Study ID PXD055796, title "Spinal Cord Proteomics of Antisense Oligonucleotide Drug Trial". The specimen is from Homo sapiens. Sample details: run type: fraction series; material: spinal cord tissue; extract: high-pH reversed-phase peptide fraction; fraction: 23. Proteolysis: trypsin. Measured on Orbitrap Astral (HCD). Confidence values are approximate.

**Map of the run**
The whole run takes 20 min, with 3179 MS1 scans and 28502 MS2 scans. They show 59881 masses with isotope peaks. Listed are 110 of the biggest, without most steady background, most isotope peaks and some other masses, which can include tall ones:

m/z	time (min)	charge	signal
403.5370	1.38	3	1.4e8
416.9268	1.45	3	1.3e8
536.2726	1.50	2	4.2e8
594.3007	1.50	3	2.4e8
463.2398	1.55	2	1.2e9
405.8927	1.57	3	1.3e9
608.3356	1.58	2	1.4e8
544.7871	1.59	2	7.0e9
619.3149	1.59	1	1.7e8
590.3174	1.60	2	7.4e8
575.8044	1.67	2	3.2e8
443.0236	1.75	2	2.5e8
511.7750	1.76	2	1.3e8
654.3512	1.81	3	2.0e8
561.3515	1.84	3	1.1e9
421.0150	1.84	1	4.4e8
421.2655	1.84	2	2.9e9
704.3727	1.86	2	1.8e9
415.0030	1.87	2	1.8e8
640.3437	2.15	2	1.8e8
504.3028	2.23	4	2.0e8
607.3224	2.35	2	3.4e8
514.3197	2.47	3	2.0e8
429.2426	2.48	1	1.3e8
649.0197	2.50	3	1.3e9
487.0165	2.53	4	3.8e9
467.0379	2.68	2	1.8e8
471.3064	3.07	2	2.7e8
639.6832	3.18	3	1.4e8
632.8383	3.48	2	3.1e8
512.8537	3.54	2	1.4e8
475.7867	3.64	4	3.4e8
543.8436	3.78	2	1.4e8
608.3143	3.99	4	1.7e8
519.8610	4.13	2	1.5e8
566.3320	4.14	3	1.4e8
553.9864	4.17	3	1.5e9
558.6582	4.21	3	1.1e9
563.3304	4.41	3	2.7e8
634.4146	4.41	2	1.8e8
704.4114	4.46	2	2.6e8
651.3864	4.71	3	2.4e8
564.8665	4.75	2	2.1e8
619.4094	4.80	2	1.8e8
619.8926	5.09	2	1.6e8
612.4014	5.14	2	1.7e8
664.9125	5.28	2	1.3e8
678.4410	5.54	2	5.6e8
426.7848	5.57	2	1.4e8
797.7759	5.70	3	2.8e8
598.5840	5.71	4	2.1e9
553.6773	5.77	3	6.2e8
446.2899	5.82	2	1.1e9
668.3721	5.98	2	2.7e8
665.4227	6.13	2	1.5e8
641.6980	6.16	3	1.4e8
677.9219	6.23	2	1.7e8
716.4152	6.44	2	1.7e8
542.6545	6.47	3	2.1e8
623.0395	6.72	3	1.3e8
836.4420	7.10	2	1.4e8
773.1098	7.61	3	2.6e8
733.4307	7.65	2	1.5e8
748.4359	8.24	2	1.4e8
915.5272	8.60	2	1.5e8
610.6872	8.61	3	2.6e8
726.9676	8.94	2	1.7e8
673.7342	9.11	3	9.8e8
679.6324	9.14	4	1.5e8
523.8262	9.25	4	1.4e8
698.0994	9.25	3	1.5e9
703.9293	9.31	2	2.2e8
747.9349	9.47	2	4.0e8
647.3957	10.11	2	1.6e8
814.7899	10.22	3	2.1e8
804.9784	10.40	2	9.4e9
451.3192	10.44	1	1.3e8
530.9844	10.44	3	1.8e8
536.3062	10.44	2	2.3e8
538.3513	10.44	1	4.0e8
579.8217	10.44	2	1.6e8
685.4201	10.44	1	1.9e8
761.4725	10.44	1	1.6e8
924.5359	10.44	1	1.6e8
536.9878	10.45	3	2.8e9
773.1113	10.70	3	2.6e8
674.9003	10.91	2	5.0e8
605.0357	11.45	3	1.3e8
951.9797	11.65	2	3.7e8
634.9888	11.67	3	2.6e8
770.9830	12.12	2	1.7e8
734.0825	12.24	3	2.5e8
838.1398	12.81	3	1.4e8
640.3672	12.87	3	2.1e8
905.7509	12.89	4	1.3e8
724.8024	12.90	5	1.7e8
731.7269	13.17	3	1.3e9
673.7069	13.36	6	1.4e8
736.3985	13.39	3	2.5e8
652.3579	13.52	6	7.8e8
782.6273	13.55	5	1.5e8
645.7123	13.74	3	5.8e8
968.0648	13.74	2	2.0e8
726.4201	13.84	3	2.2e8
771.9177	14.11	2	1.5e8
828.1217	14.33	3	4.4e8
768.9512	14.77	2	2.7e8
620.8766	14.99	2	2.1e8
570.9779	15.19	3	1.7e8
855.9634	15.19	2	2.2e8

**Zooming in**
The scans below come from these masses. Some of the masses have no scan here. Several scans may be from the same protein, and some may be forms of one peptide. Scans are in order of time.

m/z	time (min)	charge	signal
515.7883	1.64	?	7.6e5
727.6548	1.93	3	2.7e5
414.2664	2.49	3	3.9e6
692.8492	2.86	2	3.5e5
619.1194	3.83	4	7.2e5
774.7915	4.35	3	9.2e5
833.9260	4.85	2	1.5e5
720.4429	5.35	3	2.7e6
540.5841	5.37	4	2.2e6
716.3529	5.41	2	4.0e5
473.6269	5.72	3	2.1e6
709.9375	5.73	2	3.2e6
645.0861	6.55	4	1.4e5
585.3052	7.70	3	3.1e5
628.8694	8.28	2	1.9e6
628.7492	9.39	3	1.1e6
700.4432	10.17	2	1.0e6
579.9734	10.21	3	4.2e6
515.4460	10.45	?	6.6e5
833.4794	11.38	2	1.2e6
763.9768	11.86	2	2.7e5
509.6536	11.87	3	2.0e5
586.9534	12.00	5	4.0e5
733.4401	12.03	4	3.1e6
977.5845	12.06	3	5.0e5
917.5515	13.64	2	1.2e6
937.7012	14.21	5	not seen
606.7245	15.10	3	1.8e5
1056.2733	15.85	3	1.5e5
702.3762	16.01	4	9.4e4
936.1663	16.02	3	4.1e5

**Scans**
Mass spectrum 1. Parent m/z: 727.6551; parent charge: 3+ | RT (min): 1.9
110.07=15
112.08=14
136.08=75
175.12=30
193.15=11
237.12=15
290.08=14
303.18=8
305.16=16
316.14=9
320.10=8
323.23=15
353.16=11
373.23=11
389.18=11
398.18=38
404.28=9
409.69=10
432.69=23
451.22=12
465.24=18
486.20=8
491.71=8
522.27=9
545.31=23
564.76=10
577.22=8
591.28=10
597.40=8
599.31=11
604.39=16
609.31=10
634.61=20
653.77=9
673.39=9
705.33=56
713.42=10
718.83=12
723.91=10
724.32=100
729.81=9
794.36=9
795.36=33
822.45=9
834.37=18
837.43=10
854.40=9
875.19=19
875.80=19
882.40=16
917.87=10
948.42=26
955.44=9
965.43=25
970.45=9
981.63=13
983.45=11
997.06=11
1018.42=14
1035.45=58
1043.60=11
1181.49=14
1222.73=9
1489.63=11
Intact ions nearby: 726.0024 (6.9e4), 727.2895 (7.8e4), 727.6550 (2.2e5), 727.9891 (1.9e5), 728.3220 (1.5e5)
Proposed peptide: [+304.2071]-C[+57.0215]GSDASTYSNEC[+57.0215]ELQR (confident)
Assigned peaks:
175.12	y1
303.18	y2
545.31	y4
705.33	y5
834.37	y6
948.42	y7
1035.45	y8
465.24	b1
522.27	b2
609.31	b3
724.32	b4
795.36	b5
882.40	b6
983.45	b7
1018.42	y8-NH3
1181.49	y9-NH3
591.28	b3-H2O
965.43	b7-H2O
854.40	a6
955.44	a7
290.08	internal EC[+57.0215]
136.08	imm(Y)

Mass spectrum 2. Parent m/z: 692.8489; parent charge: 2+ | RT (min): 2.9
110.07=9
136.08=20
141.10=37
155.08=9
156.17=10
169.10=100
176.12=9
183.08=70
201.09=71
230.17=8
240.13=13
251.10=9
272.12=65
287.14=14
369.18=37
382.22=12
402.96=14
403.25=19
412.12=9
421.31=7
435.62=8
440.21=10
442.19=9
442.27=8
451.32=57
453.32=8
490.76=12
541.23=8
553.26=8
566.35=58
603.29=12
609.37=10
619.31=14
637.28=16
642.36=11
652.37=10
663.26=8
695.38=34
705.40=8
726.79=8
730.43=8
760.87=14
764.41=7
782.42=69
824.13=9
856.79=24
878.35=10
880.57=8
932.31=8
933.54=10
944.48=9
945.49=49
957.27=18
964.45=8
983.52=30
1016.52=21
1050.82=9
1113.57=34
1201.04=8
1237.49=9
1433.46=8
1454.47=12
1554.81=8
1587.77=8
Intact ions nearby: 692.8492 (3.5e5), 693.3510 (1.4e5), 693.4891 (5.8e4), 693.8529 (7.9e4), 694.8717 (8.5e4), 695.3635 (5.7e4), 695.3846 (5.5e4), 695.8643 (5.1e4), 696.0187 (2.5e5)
Proposed peptide: [+42.0106]-SAAPAYSEDK[+304.2071] (confident)
Assigned peaks:
451.32	y1
566.35	y2
695.38	y3
782.42	y4
945.49	y5
1016.52	y6
1113.57	y7
201.09	b2
272.12	b3
369.18	b4
440.21	b5
764.41	y4-H2O
183.08	b2-H2O
141.10	internal AP-CO
169.10	internal AP
240.13	internal AAP
251.10	internal YS
663.26	internal PAYSED
136.08	imm(Y)

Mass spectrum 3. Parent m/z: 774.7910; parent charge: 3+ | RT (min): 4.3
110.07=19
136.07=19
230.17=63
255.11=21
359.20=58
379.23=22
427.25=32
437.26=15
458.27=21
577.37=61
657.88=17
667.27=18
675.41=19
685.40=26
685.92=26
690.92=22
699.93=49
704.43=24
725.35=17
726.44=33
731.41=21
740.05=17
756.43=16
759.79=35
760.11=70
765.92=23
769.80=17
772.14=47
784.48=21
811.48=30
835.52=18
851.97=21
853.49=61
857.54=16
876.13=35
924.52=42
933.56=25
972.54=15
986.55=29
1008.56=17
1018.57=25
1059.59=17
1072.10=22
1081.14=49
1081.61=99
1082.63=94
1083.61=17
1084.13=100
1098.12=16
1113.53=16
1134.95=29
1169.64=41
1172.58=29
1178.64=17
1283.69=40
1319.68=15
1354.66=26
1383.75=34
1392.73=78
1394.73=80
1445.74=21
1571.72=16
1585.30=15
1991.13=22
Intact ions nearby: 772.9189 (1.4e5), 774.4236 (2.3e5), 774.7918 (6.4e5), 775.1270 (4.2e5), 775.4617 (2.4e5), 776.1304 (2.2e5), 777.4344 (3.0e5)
Proposed peptide: [+304.2071]-K[+304.2071]TTTLSGTAPAAGVVPSR (fairly confident)
Assigned peaks:
359.20	y3
458.27	y4
685.40	y7
756.43	y8
853.49	y9
427.25	y9(2+)
924.52	y10
1169.64	y13
1383.75	y15
577.37	b5(2+)
699.93	b8(2+)
1008.56	y11-NH3
690.92	b8-H2O(2+)
726.44	b9-H2O(2+)

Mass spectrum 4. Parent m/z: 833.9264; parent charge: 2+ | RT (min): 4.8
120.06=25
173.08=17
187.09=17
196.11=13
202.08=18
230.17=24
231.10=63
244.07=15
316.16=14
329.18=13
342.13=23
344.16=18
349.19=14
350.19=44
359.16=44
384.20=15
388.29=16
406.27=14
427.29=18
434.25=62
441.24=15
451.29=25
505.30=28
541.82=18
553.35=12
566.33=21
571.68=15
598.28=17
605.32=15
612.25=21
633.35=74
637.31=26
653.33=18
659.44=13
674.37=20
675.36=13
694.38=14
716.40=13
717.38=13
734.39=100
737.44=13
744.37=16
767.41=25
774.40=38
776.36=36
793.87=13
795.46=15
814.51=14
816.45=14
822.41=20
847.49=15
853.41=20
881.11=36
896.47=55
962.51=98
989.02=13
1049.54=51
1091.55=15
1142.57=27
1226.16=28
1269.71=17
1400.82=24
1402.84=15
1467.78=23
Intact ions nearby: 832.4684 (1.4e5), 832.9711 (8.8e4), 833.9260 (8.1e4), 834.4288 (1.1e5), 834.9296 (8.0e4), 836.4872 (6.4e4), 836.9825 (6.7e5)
Proposed peptide: [+304.2071]-EAQTLDSQIQET (confident)
Assigned peaks:
120.06	y1
434.25	b1
505.30	b2
633.35	b3
734.39	b4
847.49	b5
962.51	b6
1049.54	b7
231.10	y2-H2O
359.16	y3-H2O
716.40	b4-H2O
717.38	b4-NH3
329.18	internal SQI

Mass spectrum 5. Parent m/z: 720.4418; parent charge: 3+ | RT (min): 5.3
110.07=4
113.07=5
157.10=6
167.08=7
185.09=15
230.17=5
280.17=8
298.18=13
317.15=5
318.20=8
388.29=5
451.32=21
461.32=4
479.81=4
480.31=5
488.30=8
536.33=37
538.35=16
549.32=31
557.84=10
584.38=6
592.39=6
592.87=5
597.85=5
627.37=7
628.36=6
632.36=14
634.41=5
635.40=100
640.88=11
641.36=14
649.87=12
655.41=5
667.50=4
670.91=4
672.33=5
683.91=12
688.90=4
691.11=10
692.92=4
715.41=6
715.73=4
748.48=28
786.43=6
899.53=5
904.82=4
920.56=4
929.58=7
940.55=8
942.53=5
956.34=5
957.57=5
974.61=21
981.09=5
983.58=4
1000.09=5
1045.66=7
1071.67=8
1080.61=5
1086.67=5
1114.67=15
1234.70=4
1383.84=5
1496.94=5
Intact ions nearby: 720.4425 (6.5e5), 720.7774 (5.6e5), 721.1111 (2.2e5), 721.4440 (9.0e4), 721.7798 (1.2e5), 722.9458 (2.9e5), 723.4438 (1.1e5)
Proposed peptide: [+304.2071]-RPAVASAR[+0.9840]PSILPSK[+304.2071] (fairly confident)
Assigned peaks:
451.32	y1
538.35	y2
635.40	y3
318.20	y3(2+)
748.48	y4
1045.66	y7
461.32	b1
957.57	b7
1114.67	b8
557.84	b8(2+)
649.87	b10(2+)
592.87	y8-H2O(2+)
940.55	b7-NH3
549.32	b8-NH3(2+)
597.85	b9-NH3(2+)
640.88	b10-H2O(2+)
641.36	b10-NH3(2+)
929.58	a7
1086.67	a8
157.10	internal PS-CO
167.08	internal PS-H2O
185.09	internal PS
280.17	internal PSI-H2O
298.18	internal PSI

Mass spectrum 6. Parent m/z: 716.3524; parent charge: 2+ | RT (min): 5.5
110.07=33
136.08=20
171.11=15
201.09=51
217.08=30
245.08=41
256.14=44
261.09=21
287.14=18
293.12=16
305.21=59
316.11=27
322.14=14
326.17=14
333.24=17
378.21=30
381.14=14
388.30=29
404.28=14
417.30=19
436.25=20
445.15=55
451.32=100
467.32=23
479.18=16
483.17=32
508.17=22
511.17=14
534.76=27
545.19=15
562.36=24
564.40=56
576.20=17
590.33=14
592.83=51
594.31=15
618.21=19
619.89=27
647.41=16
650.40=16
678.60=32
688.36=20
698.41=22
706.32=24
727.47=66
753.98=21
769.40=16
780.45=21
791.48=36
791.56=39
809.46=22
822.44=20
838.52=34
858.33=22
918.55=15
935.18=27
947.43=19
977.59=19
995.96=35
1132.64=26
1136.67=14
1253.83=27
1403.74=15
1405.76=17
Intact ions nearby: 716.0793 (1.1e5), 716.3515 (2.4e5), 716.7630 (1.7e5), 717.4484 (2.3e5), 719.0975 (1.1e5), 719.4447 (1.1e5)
Proposed peptide: [+42.0106]-MSDFSEELK[+304.2071] (doubtful)
Assigned peaks:
451.32	y1
564.40	y2
261.09	b2
305.21	intact tag

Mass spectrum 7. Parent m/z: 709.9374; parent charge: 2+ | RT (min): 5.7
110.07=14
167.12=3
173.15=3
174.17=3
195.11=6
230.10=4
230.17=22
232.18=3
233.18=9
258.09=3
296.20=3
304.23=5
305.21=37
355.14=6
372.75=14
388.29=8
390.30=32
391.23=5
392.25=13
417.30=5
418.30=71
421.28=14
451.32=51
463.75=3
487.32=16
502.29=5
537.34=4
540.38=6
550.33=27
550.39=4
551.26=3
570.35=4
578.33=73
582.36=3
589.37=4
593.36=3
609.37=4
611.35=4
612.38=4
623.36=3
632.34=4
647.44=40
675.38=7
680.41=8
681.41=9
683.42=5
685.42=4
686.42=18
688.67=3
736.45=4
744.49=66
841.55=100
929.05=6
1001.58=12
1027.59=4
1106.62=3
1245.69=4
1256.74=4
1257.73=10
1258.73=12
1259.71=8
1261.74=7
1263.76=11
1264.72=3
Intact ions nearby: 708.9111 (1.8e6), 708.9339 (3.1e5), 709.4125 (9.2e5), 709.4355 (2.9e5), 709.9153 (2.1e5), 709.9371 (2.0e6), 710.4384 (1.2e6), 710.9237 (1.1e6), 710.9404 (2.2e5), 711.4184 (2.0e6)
Proposed peptide: [+304.2071]-LC[+57.0215]PPPVK[+304.2071] (confident)
Assigned peaks:
451.32	y1
550.39	y2
647.44	y3
744.49	y4
372.75	y4(2+)
841.55	y5
421.28	y5(2+)
1001.58	y6
418.30	b1
578.33	b2
675.38	b3
390.30	a1
550.33	a2
167.12	internal PP-CO
195.11	internal PP
230.10	internal C[+57.0215]P-CO
258.09	internal C[+57.0215]P
355.14	internal C[+57.0215]PP
391.23	internal PPPV
305.21	intact tag

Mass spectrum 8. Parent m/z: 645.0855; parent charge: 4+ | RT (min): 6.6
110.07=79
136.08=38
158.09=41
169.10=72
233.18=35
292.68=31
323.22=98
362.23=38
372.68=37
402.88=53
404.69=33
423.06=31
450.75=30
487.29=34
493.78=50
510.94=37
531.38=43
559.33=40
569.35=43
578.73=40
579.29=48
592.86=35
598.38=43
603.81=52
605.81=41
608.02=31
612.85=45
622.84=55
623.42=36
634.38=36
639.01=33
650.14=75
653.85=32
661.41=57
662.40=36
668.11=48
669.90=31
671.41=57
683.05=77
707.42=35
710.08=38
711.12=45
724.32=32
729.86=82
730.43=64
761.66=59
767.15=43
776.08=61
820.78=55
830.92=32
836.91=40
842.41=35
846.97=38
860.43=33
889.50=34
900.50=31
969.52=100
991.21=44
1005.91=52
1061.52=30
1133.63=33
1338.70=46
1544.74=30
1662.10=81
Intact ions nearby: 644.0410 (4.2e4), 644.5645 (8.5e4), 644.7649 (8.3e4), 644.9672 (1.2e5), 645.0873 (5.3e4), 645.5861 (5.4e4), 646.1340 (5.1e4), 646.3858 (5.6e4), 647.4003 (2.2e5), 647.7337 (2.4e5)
Proposed peptide: no peptide assigned

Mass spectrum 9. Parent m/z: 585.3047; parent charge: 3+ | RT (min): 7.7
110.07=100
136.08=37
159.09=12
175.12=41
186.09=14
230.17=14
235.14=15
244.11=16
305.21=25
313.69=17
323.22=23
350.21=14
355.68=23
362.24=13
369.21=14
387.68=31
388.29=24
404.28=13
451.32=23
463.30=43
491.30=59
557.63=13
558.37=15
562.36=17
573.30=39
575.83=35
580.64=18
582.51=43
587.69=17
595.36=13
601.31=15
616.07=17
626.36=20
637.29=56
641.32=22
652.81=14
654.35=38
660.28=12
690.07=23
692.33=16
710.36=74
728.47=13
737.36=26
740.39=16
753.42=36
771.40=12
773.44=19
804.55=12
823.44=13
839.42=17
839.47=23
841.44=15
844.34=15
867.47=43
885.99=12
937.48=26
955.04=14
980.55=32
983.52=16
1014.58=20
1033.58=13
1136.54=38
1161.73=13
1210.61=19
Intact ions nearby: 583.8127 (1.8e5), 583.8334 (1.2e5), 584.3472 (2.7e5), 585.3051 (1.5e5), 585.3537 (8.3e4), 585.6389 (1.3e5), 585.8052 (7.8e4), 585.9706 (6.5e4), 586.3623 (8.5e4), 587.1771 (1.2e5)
Proposed peptide: [+304.2071]-WYVNLHSLM[+15.9949]DR (confident)
Assigned peaks:
175.12	y1
637.29	y5
387.68	y6(2+)
491.30	b1
654.35	b2
753.42	b3
867.47	b4
980.55	b5
573.30	y5-CH4SO
710.36	y6-CH4SO
355.68	y6-CH4SO(2+)
823.44	y7-CH4SO
937.48	y8-CH4SO
463.30	a1
626.36	a2
839.47	a4
110.07	imm(H)
136.08	imm(Y)
159.09	imm(W)
305.21	intact tag

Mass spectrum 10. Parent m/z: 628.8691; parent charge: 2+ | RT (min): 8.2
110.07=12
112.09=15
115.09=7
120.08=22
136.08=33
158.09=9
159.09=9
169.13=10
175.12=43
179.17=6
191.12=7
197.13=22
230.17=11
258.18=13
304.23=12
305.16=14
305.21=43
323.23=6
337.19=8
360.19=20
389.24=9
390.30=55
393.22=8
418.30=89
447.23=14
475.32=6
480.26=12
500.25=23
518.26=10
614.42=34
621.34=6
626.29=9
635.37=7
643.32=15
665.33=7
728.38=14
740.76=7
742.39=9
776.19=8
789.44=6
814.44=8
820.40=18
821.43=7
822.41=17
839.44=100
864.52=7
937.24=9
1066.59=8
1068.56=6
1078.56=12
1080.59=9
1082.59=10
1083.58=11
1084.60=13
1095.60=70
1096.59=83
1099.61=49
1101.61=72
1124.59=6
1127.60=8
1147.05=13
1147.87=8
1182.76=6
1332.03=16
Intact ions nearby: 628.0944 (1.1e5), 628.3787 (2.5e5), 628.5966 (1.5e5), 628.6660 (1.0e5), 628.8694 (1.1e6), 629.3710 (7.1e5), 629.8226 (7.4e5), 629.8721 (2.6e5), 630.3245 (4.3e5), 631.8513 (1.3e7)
Proposed peptide: [+304.2071]-IPVYSAFR (confident)
Assigned peaks:
175.12	y1
393.22	y3
480.26	y4
643.32	y5
742.39	y6
839.44	y7
418.30	b1
614.42	b3
864.52	b5
158.09	y1-NH3
305.16	y2-NH3
626.29	y5-NH3
821.43	y7-H2O
822.41	y7-NH3
390.30	a1
360.19	internal PVY
447.23	internal PVYS
518.26	internal PVYSA
665.33	internal PVYSAF
112.09	imm(R-NH3)
120.08	imm(F)
136.08	imm(Y)
305.21	intact tag

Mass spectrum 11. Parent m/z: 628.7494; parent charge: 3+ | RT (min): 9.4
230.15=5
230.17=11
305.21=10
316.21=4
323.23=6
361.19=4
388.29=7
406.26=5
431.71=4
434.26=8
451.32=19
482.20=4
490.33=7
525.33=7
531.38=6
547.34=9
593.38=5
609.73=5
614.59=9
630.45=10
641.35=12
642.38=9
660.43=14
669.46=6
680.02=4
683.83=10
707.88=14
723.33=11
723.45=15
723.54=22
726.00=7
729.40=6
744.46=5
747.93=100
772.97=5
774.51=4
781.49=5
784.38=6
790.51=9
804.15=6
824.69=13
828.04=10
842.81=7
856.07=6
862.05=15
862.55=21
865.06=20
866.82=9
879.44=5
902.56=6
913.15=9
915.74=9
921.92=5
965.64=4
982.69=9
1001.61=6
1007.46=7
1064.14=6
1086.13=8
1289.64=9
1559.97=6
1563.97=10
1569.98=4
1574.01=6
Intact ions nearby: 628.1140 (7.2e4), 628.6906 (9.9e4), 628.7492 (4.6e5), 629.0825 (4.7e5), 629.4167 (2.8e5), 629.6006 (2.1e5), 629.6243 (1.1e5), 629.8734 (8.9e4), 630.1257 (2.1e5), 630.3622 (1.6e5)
Proposed peptide: [+304.2071]-ELLEIVK[+304.2071]K[+304.2071] (fairly confident)
Assigned peaks:
451.32	y1
982.69	y3
669.46	y6(2+)
726.00	y7(2+)
434.26	b1
547.34	b2
660.43	b3
902.56	b5
1001.61	b6
406.26	a1
305.21	intact tag

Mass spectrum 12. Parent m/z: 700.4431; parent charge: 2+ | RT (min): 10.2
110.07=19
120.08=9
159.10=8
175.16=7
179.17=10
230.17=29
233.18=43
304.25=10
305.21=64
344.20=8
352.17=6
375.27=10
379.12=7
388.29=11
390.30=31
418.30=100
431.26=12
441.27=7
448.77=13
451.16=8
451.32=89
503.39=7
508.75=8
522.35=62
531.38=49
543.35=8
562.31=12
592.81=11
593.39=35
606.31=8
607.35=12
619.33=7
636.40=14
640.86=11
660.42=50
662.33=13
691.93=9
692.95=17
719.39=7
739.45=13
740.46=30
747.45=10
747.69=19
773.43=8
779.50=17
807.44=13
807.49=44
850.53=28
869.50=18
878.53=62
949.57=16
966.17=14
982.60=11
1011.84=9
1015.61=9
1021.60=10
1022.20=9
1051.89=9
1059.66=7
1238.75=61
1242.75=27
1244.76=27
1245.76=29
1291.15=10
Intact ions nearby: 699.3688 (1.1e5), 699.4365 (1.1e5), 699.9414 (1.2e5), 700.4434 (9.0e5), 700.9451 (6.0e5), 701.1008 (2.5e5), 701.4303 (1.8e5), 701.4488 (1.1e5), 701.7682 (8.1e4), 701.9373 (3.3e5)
Proposed peptide: [+304.2071]-LLEFAAK[+304.2071] (confident)
Assigned peaks:
451.32	y1
522.35	y2
593.39	y3
740.46	y4
869.50	y5
418.30	b1
531.38	b2
660.42	b3
807.49	b4
878.53	b5
949.57	b6
390.30	a1
503.39	a2
779.50	a4
850.53	a5
691.93	p-NH3(2+)
120.08	imm(F)
305.21	intact tag

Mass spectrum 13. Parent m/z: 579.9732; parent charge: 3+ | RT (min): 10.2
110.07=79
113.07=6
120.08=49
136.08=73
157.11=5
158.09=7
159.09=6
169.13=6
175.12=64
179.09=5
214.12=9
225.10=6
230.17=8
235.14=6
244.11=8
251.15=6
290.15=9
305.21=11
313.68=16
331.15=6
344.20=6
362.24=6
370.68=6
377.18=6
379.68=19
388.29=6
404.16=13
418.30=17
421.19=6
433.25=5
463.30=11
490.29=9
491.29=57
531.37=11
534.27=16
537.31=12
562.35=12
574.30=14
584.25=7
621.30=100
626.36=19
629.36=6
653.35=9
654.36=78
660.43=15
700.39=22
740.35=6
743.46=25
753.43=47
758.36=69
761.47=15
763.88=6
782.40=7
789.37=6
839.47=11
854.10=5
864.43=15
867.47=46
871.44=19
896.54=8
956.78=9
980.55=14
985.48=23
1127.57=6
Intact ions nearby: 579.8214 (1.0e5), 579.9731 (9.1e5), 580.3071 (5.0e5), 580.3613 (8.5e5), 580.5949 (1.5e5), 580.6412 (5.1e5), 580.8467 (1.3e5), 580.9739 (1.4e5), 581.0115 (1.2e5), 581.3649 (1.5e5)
Compared with scan 9, the neutral mass is about 15.99 Da lighter. Shared peaks include scan 9's b1, b2, b3, b4, b5 and y1. Moved by the same mass, divided by the ion's charge: scan 9's y5 to 621.30, y6(2+) to 379.68.
Proposed peptide: [+304.2071]-WYVNLHSLMDR (confident)
Assigned peaks:
175.12	y1
421.19	y3
534.27	y4
621.30	y5
758.36	y6
379.68	y6(2+)
871.44	y7
985.48	y8
491.29	b1
654.36	b2
753.43	b3
867.47	b4
980.55	b5
782.40	b10(2+)
157.11	y1-H2O
158.09	y1-NH3
404.16	y3-NH3
740.35	y6-H2O
370.68	y6-H2O(2+)
463.30	a1
626.36	a2
839.47	a4
574.30	p-NH3(3+)
214.12	internal VN
225.10	internal HS
251.15	internal LH
377.18	internal YVN
110.07	imm(H)
136.08	imm(Y)
159.09	imm(W)
305.21	intact tag

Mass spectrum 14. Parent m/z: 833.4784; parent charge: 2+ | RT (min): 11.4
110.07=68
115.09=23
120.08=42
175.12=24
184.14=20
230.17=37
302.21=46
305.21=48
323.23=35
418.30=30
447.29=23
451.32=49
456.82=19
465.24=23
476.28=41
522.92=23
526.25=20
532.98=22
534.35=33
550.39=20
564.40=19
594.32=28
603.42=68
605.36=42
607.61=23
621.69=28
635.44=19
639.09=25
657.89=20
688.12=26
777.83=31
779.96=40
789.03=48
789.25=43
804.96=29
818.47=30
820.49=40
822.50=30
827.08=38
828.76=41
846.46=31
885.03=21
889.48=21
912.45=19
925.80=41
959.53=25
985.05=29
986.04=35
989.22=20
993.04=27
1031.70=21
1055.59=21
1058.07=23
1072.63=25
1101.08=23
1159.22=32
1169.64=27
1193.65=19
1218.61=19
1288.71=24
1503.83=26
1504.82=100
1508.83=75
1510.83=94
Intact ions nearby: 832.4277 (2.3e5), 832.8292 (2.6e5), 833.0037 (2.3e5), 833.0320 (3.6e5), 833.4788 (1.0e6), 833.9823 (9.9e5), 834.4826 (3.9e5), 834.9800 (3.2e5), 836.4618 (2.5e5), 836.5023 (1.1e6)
Proposed peptide: [+304.2071]-TGMILLAGEITSR (fairly confident)
Assigned peaks:
175.12	y1
476.28	y4
846.46	y8
1072.63	y10
594.32	b3
820.49	b5
305.21	intact tag

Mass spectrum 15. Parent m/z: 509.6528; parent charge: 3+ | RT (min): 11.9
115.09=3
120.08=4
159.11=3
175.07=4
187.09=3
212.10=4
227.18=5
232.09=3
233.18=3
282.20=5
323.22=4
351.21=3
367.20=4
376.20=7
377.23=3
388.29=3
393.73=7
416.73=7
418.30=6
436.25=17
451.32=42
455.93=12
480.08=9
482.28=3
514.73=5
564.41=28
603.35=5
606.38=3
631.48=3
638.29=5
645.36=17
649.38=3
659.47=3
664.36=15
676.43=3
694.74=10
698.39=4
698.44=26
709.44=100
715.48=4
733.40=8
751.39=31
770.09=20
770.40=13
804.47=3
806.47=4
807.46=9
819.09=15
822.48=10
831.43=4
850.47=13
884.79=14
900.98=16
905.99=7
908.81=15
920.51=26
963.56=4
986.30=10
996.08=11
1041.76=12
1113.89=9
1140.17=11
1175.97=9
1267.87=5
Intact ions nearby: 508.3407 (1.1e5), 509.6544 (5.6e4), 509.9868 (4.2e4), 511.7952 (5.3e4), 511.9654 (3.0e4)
Proposed peptide: [+304.2071]-MLDSVLLK[+304.2071] (confident)
Assigned peaks:
451.32	y1
564.41	y2
436.25	b1
664.36	b3
751.39	b4
850.47	b5
963.56	b6
659.47	y3-H2O
733.40	b4-H2O
822.48	a5

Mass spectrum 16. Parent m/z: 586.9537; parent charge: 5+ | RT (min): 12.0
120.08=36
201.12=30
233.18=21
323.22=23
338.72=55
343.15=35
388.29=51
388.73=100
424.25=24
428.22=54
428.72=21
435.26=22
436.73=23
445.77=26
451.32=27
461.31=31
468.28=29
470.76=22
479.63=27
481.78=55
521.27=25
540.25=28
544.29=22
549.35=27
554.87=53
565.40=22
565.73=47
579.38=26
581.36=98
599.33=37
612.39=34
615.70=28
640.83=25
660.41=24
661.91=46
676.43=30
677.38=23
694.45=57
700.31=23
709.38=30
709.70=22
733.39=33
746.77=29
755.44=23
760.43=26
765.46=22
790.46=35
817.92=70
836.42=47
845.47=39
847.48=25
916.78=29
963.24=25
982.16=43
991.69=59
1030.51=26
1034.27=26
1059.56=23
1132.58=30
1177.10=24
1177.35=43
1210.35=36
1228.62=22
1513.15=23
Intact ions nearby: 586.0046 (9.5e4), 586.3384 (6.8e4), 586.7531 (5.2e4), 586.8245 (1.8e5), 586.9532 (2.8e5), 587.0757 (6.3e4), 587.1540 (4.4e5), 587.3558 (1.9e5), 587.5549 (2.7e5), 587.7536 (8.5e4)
Proposed peptide: [+304.2071]-YIINTADISTVIVDK[+304.2071]PQK[+304.2071] (confident)
Assigned peaks:
451.32	y1
579.38	y2
676.43	y3
338.72	y3(2+)
554.87	y4(2+)
612.39	y5(2+)
661.91	y6(2+)
468.28	b1
581.36	b2
694.45	b3

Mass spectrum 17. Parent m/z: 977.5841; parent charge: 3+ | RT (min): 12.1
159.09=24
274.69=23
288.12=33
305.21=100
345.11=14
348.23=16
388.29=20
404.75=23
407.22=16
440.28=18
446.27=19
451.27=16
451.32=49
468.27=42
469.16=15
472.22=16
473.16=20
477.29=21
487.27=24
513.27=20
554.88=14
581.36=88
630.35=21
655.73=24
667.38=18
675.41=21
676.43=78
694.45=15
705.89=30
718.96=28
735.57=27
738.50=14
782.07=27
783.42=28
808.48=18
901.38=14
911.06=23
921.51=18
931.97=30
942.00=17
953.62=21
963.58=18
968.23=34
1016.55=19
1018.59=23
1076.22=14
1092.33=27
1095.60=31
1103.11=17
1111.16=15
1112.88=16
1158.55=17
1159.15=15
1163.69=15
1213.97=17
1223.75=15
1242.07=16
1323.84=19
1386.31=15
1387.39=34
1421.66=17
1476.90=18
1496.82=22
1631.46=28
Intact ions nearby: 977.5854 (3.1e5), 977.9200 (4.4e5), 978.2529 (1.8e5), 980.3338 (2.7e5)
Same neutral mass as scan 16, at another charge and at about the same time. Recurring here: scan 16's b1, b2, b3, y1 and y3.
Proposed peptide: [+304.2071]-YIINTADISTVIVDK[+304.2071]PQK[+304.2071] (confident)
Assigned peaks:
451.32	y1
676.43	y3
1223.75	y5
468.27	b1
581.36	b2
694.45	b3
808.48	b4
1095.60	b7
440.28	a1
288.12	internal TAD
305.21	intact tag

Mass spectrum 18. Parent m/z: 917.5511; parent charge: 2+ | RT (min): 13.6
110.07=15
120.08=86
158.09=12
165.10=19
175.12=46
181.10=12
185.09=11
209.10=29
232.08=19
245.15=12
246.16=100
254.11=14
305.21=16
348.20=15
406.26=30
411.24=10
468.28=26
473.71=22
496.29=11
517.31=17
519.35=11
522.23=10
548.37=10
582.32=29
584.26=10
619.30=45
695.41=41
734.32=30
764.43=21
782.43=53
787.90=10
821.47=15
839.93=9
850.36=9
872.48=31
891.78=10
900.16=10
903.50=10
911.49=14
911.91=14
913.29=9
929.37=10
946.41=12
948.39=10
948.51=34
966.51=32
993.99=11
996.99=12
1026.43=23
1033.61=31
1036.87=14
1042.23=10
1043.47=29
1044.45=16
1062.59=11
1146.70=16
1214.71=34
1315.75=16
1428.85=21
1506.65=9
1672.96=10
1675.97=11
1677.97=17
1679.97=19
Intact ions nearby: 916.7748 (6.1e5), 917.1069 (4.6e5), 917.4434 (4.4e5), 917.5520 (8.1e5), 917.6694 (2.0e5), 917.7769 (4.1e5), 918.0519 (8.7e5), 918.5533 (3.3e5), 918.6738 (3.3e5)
Proposed peptide: [+304.2071]-TLTGGSLVLLTLDAR (confident)
Assigned peaks:
175.12	y1
246.16	y2
1214.71	y12
1315.75	y13
1428.85	y14
406.26	b1
519.35	b2
821.47	b6
1033.61	b8
1146.70	b9
158.09	y1-NH3
305.21	intact tag

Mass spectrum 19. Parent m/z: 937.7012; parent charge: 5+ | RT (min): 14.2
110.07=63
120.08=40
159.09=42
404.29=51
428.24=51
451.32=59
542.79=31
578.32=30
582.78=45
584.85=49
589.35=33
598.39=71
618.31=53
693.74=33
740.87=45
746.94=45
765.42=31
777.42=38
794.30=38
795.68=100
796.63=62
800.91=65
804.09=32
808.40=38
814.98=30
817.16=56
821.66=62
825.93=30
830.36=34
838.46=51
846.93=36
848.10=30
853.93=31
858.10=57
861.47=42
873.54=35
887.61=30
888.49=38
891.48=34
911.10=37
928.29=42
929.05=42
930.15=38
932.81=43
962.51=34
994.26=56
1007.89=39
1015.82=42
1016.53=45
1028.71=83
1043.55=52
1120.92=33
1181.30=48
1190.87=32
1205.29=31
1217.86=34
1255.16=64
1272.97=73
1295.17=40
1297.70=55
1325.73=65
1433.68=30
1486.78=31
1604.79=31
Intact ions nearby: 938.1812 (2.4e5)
Proposed peptide: [+304.2071]-VMDRP[+15.9949]GNYVEPTIVTGLGHDASIAHTETFAPILYVFK[+304.2071] selected as M+1 (doubtful) / [+304.2071]-VM[+15.9949]DRPGNYVEPTIVTGLGHDASIAHTETFAPILYVFK[+304.2071] selected as M+1 (doubtful)
Positional isomers that this scan does not fully resolve.
Assigned peaks for the first candidate:
451.32	y1
598.39	y2
404.29	b1
618.31	b8-H2O(2+)
1016.53	b16-H2O(2+)
110.07	imm(H)
120.08	imm(F)

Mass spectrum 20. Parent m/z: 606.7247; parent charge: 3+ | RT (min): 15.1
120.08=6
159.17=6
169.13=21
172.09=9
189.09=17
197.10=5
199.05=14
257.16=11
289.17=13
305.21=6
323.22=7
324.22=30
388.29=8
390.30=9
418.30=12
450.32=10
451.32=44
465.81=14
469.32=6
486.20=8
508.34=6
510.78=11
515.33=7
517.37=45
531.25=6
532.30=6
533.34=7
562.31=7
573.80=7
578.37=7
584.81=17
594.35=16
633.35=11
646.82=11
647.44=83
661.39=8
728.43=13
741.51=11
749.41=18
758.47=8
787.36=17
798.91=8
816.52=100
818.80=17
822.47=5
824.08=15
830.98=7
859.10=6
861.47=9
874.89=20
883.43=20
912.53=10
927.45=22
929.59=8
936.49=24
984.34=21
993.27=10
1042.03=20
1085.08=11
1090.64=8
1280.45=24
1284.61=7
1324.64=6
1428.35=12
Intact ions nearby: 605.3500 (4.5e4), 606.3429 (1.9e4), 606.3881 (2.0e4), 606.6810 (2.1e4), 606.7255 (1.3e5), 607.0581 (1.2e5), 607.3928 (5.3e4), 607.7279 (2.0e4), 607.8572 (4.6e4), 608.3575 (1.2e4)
Proposed peptide: [+304.2071]-LVLADLLEPVK[+304.2071] (confident)
Assigned peaks:
451.32	y1
647.44	y3
324.22	y3(2+)
418.30	b1
517.37	b2
816.52	b5
929.59	b6
758.47	y4-H2O
390.30	a1
305.21	intact tag

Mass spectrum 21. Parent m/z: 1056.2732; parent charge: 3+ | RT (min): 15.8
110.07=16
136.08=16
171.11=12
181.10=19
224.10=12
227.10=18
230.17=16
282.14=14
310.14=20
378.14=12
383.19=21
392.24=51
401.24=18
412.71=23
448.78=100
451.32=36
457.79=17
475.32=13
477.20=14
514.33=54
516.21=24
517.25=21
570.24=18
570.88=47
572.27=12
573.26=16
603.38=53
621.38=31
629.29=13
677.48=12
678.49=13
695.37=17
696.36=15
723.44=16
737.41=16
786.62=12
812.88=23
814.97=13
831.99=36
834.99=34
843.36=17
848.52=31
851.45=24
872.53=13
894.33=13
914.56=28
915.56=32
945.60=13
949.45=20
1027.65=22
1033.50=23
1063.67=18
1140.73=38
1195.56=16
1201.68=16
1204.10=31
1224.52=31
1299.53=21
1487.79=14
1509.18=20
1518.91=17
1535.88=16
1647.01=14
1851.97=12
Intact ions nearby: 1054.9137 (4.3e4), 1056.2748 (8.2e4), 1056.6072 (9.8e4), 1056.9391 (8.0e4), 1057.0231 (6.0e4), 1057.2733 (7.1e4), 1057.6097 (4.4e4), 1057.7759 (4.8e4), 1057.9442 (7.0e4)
Proposed peptide: [+304.2071]-IGQPTLLLYVDAGPETMTQ[+0.9840]RLLK[+304.2071] (leaning)
Assigned peaks:
451.32	y1
677.48	y3
1063.67	y6
475.32	b2
603.38	b3
914.56	b6
1027.65	b7
1140.73	b8
945.60	y5-NH3
136.08	imm(Y)
915.56	b6+i

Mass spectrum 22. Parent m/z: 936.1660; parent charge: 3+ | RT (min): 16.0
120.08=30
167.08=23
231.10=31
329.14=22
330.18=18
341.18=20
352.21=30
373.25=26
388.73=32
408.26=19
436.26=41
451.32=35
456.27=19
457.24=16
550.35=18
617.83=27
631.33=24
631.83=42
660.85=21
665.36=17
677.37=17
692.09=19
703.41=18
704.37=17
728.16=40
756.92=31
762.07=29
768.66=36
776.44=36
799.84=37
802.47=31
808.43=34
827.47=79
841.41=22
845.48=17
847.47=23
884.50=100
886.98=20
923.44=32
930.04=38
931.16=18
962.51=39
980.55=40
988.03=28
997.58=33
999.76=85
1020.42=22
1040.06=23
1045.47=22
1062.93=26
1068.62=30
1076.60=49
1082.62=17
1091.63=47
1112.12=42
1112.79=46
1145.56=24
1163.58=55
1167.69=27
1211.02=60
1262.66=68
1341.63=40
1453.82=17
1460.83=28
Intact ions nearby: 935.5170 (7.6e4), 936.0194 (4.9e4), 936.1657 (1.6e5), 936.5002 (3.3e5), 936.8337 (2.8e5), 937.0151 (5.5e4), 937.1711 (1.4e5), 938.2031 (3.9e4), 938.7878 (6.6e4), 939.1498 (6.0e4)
Proposed peptide: [+304.2071]-WWVADSNVFTEVAIGPSVLNAAR (confident)
Assigned peaks:
827.47	y8
884.50	y9
997.58	y10
1068.62	y11
1167.69	y12
677.37	b2
776.44	b3
847.47	b4
962.51	b5
1163.58	b7
1262.66	b8
980.55	y10-NH3
1145.56	b7-H2O
341.18	internal GPSV
120.08	imm(F)

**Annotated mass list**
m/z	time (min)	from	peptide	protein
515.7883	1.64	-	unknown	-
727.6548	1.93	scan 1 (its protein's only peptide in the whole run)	[+304.2071]-C[+57.0215]GSDASTYSNEC[+57.0215]ELQR	AGRN (rests on one peptide)
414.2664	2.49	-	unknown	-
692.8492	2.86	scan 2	[+42.0106]-SAAPAYSEDK[+304.2071]	AP3B2
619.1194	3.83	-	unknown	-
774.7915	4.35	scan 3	[+304.2071]-K[+304.2071]TTTLSGTAPAAGVVPSR	MAP4
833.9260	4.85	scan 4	[+304.2071]-EAQTLDSQIQET	MAP4
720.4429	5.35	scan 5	[+304.2071]-RPAVASAR[+0.9840]PSILPSK[+304.2071]	MAP4
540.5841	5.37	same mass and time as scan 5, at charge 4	[+304.2071]-RPAVASAR[+0.9840]PSILPSK[+304.2071]	MAP4
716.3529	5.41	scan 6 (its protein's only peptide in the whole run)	[+42.0106]-MSDFSEELK[+304.2071] (only a guess)	TAF1A, if the peptide is right (rests on one peptide)
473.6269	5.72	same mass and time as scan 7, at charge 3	[+304.2071]-LC[+57.0215]PPPVK[+304.2071]	RAC1 (or a close relative)
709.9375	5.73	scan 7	[+304.2071]-LC[+57.0215]PPPVK[+304.2071]	RAC1 (or a close relative)
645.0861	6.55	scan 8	unknown	-
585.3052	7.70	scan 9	[+304.2071]-WYVNLHSLM[+15.9949]DR	ENDOD1
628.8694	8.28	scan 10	[+304.2071]-IPVYSAFR	ENDOD1
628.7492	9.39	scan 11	[+304.2071]-ELLEIVK[+304.2071]K[+304.2071]	MAT2A
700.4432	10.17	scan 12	[+304.2071]-LLEFAAK[+304.2071]	ACSL6
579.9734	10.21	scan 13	[+304.2071]-WYVNLHSLMDR	ENDOD1
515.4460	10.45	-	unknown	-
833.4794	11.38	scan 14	[+304.2071]-TGMILLAGEITSR	MAT2A
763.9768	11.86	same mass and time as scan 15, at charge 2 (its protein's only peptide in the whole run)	[+304.2071]-MLDSVLLK[+304.2071]	SOS2 (rests on one peptide)
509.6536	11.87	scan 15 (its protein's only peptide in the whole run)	[+304.2071]-MLDSVLLK[+304.2071]	SOS2 (rests on one peptide)
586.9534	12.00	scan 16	[+304.2071]-YIINTADISTVIVDK[+304.2071]PQK[+304.2071]	ACSL6
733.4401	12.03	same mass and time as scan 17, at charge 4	[+304.2071]-YIINTADISTVIVDK[+304.2071]PQK[+304.2071]	ACSL6
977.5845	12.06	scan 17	[+304.2071]-YIINTADISTVIVDK[+304.2071]PQK[+304.2071]	ACSL6
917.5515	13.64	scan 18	[+304.2071]-TLTGGSLVLLTLDAR	AP3B2
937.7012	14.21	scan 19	[+304.2071]-VMDRP[+15.9949]GNYVEPTIVTGLGHDASIAHTETFAPILYVFK[+304.2071] selected as M+1 (only a guess)	ALDH7A1, if the peptide is right
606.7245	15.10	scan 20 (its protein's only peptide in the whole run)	[+304.2071]-LVLADLLEPVK[+304.2071]	UTP14A (rests on one peptide)
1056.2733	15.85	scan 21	[+304.2071]-IGQPTLLLYVDAGPETMTQ[+0.9840]RLLK[+304.2071] (uncertain)	AK1, if the peptide is right
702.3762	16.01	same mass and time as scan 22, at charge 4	[+304.2071]-WWVADSNVFTEVAIGPSVLNAAR	IARS2
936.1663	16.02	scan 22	[+304.2071]-WWVADSNVFTEVAIGPSVLNAAR	IARS2

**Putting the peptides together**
- Scans 2 and 18: 2 peptides of AP-3 complex subunit beta-2 (AP3B2, Q13367). These scans cover residues 2-11 and 1038-1052 of its 1082 residues.
- Scans 3, 4 and 5: 3 peptides of Microtubule-associated protein 4 (MAP4, P27816). These scans cover residues 755-769, 871-888 and 1139-1150 of its 1152 residues.
- Scans 9, 10 and 13: 2 peptides of Endonuclease domain-containing 1 protein (ENDOD1, O94919). These scans cover residues 75-82 and 174-184 of its 500 residues.
- Scans 11 and 14: 2 peptides of S-adenosylmethionine synthase isoform type-2 (MAT2A, P31153). These scans cover residues 62-74 and 344-351 of its 395 residues.
- Scans 12, 16 and 17: 2 peptides of Long-chain-fatty-acid--CoA ligase 6 (ACSL6, Q9UKU0). These scans cover residues 188-205 and 389-395 of its 697 residues.